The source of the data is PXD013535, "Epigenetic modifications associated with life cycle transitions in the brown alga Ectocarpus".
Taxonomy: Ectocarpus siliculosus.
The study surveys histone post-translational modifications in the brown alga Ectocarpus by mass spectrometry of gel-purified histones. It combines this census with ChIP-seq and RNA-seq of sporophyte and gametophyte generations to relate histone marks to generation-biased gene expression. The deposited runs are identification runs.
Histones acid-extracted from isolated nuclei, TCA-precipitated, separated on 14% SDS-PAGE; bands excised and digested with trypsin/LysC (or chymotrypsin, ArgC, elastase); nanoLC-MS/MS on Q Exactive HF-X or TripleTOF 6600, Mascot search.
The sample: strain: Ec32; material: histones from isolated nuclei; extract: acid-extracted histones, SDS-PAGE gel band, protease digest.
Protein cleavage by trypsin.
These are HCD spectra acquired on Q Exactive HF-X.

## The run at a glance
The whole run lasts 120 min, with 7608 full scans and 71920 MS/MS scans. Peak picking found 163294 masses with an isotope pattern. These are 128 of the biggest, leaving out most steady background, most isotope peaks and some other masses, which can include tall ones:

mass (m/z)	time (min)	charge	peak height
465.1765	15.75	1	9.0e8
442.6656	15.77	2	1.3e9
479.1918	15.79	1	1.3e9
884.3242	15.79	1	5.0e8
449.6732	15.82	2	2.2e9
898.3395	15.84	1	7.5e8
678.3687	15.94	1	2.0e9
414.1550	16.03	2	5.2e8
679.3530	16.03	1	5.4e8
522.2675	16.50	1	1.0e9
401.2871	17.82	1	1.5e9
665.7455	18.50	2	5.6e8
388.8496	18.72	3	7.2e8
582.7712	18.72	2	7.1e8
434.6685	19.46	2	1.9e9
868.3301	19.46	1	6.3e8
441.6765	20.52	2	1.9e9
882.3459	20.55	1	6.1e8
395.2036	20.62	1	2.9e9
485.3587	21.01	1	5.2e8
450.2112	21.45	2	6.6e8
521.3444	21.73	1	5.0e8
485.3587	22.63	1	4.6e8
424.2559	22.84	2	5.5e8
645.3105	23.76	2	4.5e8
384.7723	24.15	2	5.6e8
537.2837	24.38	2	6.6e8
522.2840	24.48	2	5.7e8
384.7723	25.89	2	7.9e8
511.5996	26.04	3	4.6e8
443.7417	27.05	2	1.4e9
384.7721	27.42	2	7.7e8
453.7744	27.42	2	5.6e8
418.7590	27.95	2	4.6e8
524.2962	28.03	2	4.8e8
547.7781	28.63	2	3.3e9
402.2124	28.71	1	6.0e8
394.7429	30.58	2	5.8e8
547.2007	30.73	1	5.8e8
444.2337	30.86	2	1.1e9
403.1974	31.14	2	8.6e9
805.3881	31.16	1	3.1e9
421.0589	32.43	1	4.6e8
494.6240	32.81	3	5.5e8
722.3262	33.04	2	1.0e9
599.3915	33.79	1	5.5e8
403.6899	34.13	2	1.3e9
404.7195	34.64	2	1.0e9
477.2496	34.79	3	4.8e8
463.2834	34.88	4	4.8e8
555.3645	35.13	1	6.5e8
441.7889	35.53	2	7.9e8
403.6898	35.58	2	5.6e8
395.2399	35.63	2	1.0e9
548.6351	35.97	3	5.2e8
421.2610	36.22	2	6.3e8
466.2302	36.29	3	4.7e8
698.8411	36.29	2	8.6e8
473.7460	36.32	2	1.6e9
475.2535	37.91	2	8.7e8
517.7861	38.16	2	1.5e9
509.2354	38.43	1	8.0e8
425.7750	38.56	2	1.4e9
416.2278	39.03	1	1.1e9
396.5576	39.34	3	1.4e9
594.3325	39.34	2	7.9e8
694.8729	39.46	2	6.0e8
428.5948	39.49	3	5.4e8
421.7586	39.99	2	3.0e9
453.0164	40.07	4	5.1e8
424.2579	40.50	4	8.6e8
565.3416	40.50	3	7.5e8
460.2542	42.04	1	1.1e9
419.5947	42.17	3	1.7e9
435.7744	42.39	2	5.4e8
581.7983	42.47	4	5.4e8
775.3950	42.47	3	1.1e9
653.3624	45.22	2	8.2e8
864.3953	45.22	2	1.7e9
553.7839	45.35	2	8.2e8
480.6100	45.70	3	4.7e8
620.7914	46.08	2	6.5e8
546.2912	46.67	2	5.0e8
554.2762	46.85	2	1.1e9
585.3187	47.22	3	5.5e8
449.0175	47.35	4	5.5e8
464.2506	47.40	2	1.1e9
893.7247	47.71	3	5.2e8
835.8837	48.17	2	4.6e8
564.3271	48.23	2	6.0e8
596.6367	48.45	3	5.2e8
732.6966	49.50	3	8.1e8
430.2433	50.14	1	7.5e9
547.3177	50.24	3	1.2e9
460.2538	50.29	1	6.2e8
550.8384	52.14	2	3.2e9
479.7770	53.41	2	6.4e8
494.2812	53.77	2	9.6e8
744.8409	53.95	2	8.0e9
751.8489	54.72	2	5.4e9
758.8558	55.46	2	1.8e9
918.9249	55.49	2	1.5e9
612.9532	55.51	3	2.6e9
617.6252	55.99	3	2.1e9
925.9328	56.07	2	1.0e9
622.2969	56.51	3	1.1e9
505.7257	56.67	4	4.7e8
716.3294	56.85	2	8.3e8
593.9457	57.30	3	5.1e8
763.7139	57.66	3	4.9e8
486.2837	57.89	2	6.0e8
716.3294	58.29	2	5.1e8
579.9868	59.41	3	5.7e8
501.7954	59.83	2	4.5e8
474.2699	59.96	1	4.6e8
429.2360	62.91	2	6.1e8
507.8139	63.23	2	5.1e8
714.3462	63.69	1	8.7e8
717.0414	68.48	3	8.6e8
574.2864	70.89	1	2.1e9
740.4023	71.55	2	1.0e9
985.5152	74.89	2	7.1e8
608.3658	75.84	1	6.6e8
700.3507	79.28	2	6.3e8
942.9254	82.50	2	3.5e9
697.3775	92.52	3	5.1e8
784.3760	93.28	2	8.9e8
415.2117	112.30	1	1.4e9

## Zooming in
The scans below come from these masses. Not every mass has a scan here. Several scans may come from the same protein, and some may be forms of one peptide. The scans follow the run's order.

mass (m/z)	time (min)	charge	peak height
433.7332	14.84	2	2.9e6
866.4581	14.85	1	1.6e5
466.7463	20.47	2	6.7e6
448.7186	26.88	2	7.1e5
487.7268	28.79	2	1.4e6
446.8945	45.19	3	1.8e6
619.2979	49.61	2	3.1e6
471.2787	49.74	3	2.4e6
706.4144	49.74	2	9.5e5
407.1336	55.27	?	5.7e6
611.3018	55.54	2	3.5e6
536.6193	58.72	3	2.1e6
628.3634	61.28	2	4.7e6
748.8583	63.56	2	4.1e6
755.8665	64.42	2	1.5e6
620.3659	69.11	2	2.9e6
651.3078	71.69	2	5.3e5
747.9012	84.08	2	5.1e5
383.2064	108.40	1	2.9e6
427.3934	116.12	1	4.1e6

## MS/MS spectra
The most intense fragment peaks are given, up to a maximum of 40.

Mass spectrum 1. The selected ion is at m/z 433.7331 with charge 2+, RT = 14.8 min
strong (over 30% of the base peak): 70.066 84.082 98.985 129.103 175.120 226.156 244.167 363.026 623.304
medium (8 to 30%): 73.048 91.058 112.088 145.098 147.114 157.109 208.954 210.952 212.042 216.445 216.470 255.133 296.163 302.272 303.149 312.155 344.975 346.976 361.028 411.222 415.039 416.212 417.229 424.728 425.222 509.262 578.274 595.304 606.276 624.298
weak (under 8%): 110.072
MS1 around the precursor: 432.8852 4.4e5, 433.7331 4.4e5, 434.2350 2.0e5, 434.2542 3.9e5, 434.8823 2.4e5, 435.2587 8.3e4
Top candidate: RHNTNPK
Confidence: probable
From: 60S ribosomal protein L13a (Esi_0008_0066, D7G6W9)
Fragment ions:
ion	m/z
immonium P	70.066
immonium K-NH3	84.082
immonium H	110.072
immonium R-NH3	112.088
y(1)-H2O	129.103
y(1)	147.114
y(2)-H2O	226.156
y(2)	244.167
b(4)^2	255.133
b(5)-H2O^2	303.149
b(5)^2	312.155
parent-H2O^2	424.728
parent-NH3^2	425.222
b(4)	509.262
a(5)	595.304
b(5)-NH3	606.276
b(5)	623.304

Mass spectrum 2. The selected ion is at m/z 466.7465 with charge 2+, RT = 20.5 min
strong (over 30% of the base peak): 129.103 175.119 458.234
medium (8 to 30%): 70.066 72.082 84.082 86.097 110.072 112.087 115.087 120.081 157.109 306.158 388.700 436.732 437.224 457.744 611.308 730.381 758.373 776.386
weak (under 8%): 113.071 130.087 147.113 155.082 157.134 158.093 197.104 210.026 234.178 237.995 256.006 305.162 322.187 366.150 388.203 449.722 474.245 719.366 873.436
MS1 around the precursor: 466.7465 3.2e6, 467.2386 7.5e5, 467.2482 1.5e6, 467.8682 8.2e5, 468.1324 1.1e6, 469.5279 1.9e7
Top candidate: RGPYHFR
Confidence: secure
From: 60S ribosomal protein L13a (Esi_0008_0066, D7G6W9)
Fragment ions:
ion	m/z
immonium P	70.066
immonium H	110.072
immonium R-NH3	112.087
immonium F	120.081
GP internal	155.082
y(1)-H2O	157.109
y(1)-NH3	158.093
y(1)	175.119
b(2)-NH3	197.104
y(2)-NH3	305.162
b(5)^2	306.158
y(2)	322.187
y(6)^2	388.700
parent-H2O^2	457.744
parent-NH3^2	458.234
b(4)	474.245
b(5)	611.308
y(5)	719.366
a(6)	730.381
b(6)	758.373
y(6)	776.386

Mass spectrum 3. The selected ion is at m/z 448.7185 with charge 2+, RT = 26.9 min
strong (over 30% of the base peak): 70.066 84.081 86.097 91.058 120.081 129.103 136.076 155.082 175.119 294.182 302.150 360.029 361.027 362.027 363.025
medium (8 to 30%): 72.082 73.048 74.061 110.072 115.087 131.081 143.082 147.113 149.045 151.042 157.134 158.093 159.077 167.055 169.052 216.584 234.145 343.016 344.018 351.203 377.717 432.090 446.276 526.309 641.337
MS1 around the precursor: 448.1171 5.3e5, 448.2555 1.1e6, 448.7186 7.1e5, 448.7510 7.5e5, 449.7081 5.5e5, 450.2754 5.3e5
Top candidate: no peptide assigned

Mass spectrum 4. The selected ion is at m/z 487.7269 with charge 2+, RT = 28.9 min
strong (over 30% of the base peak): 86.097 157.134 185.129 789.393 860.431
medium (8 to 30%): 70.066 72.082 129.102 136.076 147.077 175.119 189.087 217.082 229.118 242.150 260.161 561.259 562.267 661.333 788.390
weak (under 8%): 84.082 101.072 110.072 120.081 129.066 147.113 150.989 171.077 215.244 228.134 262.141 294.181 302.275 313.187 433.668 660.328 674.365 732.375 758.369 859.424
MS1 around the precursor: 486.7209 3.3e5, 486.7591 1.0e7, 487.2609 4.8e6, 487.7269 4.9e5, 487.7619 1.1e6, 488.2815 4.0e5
Top candidate: SEAYYVDK
Confidence: probable
From: 60S ribosomal protein L13a (Esi_0008_0066, D7G6W9)
Fragment ions:
ion	m/z
immonium V	72.082
immonium K-NH3	84.082
y(1)-H2O	129.102
immonium Y	136.076
y(1)	147.113
a(2)	189.087
b(2)	217.082
y(2)	262.141
y(6)	758.369

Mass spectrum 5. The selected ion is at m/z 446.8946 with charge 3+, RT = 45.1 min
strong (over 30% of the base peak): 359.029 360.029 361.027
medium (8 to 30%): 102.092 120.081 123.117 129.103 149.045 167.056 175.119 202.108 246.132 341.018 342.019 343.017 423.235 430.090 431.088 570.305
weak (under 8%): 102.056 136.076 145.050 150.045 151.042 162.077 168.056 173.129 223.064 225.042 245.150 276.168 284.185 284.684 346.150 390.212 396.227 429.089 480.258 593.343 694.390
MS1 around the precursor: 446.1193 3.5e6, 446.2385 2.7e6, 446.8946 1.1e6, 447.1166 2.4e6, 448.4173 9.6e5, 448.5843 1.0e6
Top candidate: IKEPDGEFFTR
Confidence: probable
From: Violaxanthin de-epoxidase, chloroplast (VDE, D7FY70)
Fragment ions:
ion	m/z
immonium E	102.056
immonium F	120.081
y(1)	175.119
y(2)	276.168
y(3)	423.235
y(4)	570.305

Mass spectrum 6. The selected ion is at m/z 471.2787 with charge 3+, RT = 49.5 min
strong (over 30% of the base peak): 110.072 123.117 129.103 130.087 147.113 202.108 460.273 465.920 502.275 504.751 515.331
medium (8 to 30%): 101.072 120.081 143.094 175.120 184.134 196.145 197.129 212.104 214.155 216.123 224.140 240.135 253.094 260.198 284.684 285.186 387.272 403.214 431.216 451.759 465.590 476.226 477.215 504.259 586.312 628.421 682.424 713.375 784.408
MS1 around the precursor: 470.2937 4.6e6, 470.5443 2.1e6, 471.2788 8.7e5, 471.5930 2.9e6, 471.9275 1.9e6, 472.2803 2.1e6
Top candidate: RM(ox)VVPNALQVIR
Confidence: secure
From: 60S ribosomal protein L13a (Esi_0008_0066, D7G6W9)
Fragment ions:
ion	m/z
immonium Q	101.072
y(1)	175.120
b(3)^2	202.108
y(3)	387.272
b(3)	403.214
b(4)	502.275
y(4)	515.331
y(5)	628.421
y(6)-NH3	682.424
b(6)	713.375
b(7)	784.408

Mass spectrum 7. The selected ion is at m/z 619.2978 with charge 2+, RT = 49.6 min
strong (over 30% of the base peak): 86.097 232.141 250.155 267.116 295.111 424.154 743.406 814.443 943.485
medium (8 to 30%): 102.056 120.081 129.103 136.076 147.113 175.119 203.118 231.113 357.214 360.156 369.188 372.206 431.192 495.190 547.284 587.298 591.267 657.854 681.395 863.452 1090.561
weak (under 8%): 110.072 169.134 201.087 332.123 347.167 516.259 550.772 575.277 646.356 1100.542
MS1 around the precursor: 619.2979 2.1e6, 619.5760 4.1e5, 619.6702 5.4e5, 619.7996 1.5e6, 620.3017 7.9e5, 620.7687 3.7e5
Top candidate: M(ox)FEAPVTVDGR
Confidence: secure
From: 60S ribosomal protein L13a (Esi_0008_0066, D7G6W9)
Fragment ions:
ion	m/z
immonium E	102.056
immonium F	120.081
y(1)	175.119
EA internal	201.087
b(2)-CH4SO	231.113
y(2)	232.141
a(2)	267.116
b(2)	295.111
y(3)	347.167
b(3)-CH4SO	360.156
y(7)^2	372.206
b(3)	424.154
b(4)-CH4SO	431.192
b(4)	495.190
y(5)	547.284
parent-CH4SO^2	587.298
y(6)	646.356
y(7)	743.406
y(8)	814.443
y(9)	943.485
y(10)	1090.561

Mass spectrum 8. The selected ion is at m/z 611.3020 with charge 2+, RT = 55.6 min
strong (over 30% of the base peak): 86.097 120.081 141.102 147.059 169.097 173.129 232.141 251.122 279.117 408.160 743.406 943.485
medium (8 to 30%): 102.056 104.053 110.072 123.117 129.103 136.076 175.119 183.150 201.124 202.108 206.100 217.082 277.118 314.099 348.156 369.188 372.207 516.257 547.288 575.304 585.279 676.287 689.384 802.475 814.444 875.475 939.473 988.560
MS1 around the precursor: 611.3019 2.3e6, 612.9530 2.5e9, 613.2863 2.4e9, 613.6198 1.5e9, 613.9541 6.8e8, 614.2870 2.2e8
Relative to scan 7, this peptide measures about 15.99 Da lighter. Shared peaks include scan 7's y(1), y(2), y(5), y(7), y(7)^2, y(8) and y(9). Shifted by that mass: that scan's b(2) to 279.117, b(3) to 408.160.
Top candidate: MFEAPVTVDGR
Confidence: secure
From: 60S ribosomal protein L13a (Esi_0008_0066, D7G6W9)
Fragment ions:
ion	m/z
immonium E	102.056
immonium M	104.053
immonium F	120.081
AP-CO internal	141.102
AP internal	169.097
VT-CO internal	173.129
y(1)	175.119
VT internal	201.124
y(2)	232.141
a(2)	251.122
FE internal	277.118
b(2)	279.117
FEA internal	348.156
y(7)^2	372.207
b(3)	408.160
y(5)	547.288
y(7)	743.406
y(8)	814.444
y(9)	943.485

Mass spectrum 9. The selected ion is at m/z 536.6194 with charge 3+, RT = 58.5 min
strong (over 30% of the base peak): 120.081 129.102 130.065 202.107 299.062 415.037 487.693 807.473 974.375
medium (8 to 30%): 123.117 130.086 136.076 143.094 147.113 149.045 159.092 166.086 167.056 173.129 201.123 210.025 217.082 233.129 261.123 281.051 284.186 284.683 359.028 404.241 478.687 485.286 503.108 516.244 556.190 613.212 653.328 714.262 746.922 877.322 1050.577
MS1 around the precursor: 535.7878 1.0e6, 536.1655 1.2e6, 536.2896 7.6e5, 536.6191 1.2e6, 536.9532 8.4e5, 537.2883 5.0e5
Top candidate: LSEEVGWPHAELIK
Confidence: probable
From: 60S ribosomal protein L13a (Esi_0008_0066, D7G6W9)
Fragment ions:
ion	m/z
y(1)-H2O	129.102
y(1)-NH3	130.086
y(1)	147.113
immonium W	159.092
a(2)	173.129
b(2)	201.123
y(7)^2	404.241
y(7)	807.473
y(9)	1050.577

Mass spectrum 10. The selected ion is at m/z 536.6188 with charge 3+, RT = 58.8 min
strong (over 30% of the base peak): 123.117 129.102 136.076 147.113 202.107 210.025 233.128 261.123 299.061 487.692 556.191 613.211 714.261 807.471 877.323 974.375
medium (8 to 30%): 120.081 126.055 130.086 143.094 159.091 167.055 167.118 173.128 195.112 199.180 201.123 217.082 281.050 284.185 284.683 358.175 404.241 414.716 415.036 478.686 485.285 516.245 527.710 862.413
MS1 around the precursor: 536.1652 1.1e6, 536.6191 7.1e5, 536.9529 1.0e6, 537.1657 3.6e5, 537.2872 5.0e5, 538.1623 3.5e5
The same precursor as scan 9 and at about the same time. Shared peaks include that scan's b(2), y(1), y(7) and y(7)^2.
Top candidate: LSEEVGWPHAELIK
Confidence: uncertain
From: 60S ribosomal protein L13a (Esi_0008_0066, D7G6W9), if the peptide is right
Fragment ions:
ion	m/z
y(1)-H2O	129.102
y(1)-NH3	130.086
y(1)	147.113
immonium W	159.091
a(2)	173.128
b(2)	201.123
y(7)^2	404.241
y(7)	807.471

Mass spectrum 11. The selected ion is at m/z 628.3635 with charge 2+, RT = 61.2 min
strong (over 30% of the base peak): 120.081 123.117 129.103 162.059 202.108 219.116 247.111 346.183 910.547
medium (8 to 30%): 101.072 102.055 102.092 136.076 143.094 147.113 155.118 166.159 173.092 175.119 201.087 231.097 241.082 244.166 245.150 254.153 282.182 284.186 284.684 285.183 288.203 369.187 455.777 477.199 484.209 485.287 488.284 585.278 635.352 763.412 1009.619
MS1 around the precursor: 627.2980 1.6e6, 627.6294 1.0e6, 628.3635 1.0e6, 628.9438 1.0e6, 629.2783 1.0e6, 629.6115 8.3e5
Top candidate: M(ox)VVPNALQVIR
Confidence: probable
From: 60S ribosomal protein L13a (Esi_0008_0066, D7G6W9)
Fragment ions:
ion	m/z
immonium Q	101.072
y(1)	175.119
a(2)	219.116
b(2)	247.111
b(3)-CH4SO	282.182
y(2)	288.203
b(3)	346.183
y(8)^2	455.777
y(8)	910.547
y(9)	1009.619

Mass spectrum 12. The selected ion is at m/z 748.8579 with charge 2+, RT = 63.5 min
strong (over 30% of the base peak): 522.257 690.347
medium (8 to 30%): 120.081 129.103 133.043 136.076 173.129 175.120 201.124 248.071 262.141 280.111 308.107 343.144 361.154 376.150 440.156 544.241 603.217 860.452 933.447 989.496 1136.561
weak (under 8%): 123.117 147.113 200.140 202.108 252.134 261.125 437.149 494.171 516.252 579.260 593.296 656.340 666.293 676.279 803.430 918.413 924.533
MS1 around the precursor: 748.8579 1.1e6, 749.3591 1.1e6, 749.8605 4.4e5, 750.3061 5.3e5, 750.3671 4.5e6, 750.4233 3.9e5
Top candidate: LSC(cam)FEGIPAPYDK
Confidence: secure
From: 60S ribosomal protein L13a (Esi_0008_0066, D7G6W9)
Fragment ions:
ion	m/z
immonium F	120.081
y(1)-H2O	129.103
immonium C(cam)	133.043
immonium Y	136.076
y(1)	147.113
a(2)	173.129
b(2)	201.124
SC(cam) internal	248.071
PY internal	261.125
y(2)	262.141
C(cam)F-CO internal	280.111
C(cam)F internal	308.107
b(3)-H2O	343.144
b(3)	361.154
PYD internal	376.150
C(cam)FE internal	437.149
C(cam)FEG internal	494.171
y(4)	522.257
PAPYD internal	544.241
y(5)	593.296
b(6)-H2O	676.279
y(6)	690.347
y(7)	803.430
y(8)	860.452
y(9)	989.496
y(10)	1136.561

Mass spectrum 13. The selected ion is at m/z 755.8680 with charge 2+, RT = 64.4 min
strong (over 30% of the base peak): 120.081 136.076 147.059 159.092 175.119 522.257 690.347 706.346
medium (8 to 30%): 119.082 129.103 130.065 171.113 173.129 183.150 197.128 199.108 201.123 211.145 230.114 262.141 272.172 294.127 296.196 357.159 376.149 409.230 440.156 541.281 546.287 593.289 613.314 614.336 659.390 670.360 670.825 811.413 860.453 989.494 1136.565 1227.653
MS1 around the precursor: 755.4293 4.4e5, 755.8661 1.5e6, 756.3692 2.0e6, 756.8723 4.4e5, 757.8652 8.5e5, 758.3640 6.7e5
Relative to scan 12, this peptide measures about 14.02 Da heavier. Shared peaks include that scan's b(2), y(2), y(4), y(5), y(6), y(8) and y(10).
Top candidate: LSC(pam)FEGIPAPYDK
Confidence: probable
From: 60S ribosomal protein L13a (Esi_0008_0066, D7G6W9)
Fragment ions:
ion	m/z
immonium F	120.081
y(1)-H2O	129.103
immonium Y	136.076
GI internal	171.113
a(2)	173.129
IP-CO internal	183.150
b(2)	201.123
IP internal	211.145
y(2)	262.141
b(3)-H2O	357.159
PYD internal	376.149
y(4)	522.257
y(5)	593.289
y(6)	690.347
y(8)	860.453
y(10)	1136.565

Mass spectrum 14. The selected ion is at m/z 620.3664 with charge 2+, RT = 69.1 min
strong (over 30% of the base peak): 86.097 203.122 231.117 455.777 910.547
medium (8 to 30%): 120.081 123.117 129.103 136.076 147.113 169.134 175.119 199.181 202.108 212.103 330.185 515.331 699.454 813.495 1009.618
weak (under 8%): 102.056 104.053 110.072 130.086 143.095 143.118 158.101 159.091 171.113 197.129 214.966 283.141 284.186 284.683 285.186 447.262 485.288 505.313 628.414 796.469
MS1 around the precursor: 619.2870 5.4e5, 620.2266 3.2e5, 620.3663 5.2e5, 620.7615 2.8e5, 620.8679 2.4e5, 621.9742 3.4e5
Relative to scan 11, this peptide measures about 15.99 Da lighter. Shared peaks include that scan's y(1), y(8), y(8)^2 and y(9). Moved by the same mass: scan 11's b(2) to 231.117, b(3) to 330.185.
Top candidate: MVVPNALQVIR
Confidence: secure
From: 60S ribosomal protein L13a (Esi_0008_0066, D7G6W9)
Fragment ions:
ion	m/z
immonium L/I	86.097
immonium M	104.053
VP-CO internal	169.134
y(1)	175.119
VP internal	197.129
a(2)	203.122
PN internal	212.103
b(2)	231.117
PNA internal	283.141
b(3)	330.185
y(8)-NH3^2	447.262
y(8)^2	455.777
y(9)^2	505.313
y(4)	515.331
y(5)	628.414
y(6)	699.454
y(7)-NH3	796.469
y(7)	813.495
y(8)	910.547
y(9)	1009.618

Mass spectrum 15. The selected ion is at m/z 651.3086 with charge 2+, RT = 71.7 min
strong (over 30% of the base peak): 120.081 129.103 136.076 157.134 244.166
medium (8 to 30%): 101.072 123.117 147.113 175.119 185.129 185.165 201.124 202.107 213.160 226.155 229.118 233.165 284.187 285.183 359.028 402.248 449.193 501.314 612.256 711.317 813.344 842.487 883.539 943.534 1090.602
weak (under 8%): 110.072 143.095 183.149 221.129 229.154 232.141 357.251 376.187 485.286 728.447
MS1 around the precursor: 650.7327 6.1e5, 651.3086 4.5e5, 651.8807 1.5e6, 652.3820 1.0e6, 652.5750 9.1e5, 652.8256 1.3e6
Top candidate: LDFLEMDYQK
Confidence: probable
From: Uncharacterized protein ycf24 (ycf24, D1J706)
Fragment ions:
ion	m/z
immonium Q	101.072
immonium F	120.081
y(1)-H2O	129.103
immonium Y	136.076
y(1)	147.113
a(2)	201.124
b(2)	229.118
b(3)	376.187
y(6)	813.344
Probably mixed in: LVFTNNLVGLGR (2+, m/z 651.88): y(1) 175.119, b(2) 213.160, y(2) 232.141, y(4) 402.248, y(5) 501.314, y(7) 728.447, y(8) 842.487, y(9) 943.534, y(10) 1090.602

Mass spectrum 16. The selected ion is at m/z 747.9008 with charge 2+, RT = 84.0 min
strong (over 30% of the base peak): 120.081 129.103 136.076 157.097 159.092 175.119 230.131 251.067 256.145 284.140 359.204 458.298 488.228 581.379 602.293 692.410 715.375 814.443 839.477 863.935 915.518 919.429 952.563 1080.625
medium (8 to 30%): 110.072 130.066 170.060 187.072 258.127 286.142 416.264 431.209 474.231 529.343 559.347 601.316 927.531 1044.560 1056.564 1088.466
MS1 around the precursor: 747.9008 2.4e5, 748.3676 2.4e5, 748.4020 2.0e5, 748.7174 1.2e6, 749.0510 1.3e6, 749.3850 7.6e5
Top candidate: VGEEQLFYLLQR
Confidence: secure
From: Uncharacterized protein ycf24 (ycf24, D1J706)
Fragment ions:
ion	m/z
immonium F	120.081
a(2)	129.103
immonium Y	136.076
b(2)	157.097
y(1)	175.119
b(3)	286.142
y(3)	416.264
y(4)	529.343
y(5)	692.410
y(6)	839.477
y(7)	952.563
y(8)	1080.625
Probably mixed in: WAFLPHDFSVEGGELTPTLK (3+, m/z 748.72): y(4) 458.298, y(5) 559.347, y(9) 915.518, y(10) 1044.560

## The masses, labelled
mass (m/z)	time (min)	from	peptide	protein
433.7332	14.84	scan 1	RHNTNPK	60S ribosomal protein L13a (D7G6W9)
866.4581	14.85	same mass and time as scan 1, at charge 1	RHNTNPK	60S ribosomal protein L13a (D7G6W9)
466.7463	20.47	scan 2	RGPYHFR	60S ribosomal protein L13a (D7G6W9)
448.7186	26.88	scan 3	unassigned	-
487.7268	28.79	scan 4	SEAYYVDK	60S ribosomal protein L13a (D7G6W9)
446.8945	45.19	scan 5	IKEPDGEFFTR	VDE
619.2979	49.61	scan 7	M(ox)FEAPVTVDGR	60S ribosomal protein L13a (D7G6W9)
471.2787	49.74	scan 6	RM(ox)VVPNALQVIR	60S ribosomal protein L13a (D7G6W9)
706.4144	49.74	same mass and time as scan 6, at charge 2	RM(ox)VVPNALQVIR	60S ribosomal protein L13a (D7G6W9)
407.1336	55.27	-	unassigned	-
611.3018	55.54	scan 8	MFEAPVTVDGR	60S ribosomal protein L13a (D7G6W9)
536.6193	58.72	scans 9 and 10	LSEEVGWPHAELIK	60S ribosomal protein L13a (D7G6W9)
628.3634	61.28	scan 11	M(ox)VVPNALQVIR	60S ribosomal protein L13a (D7G6W9)
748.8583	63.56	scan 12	LSC(cam)FEGIPAPYDK	60S ribosomal protein L13a (D7G6W9)
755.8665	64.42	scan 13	LSC(pam)FEGIPAPYDK	60S ribosomal protein L13a (D7G6W9)
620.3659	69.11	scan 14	MVVPNALQVIR	60S ribosomal protein L13a (D7G6W9)
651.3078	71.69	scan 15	LDFLEMDYQK	ycf24
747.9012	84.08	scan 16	VGEEQLFYLLQR	ycf24
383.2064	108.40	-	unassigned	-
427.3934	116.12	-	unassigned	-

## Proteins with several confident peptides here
- Scans 1, 2, 4, 6, 7, 8, 9, 11, 12, 13 and 14: 8 peptides of 60S ribosomal protein L13a (Esi_0008_0066, D7G6W9). These scans cover residues 1-11, 60-73, 101-113, 116-127, 140-153 and 163-170 of its 198 residues. Scan 10 may belong here too.
- Scans 15 and 16: 2 peptides of Uncharacterized protein ycf24 (ycf24, D1J706). These scans cover residues 75-84 and 428-439 of its 483 residues.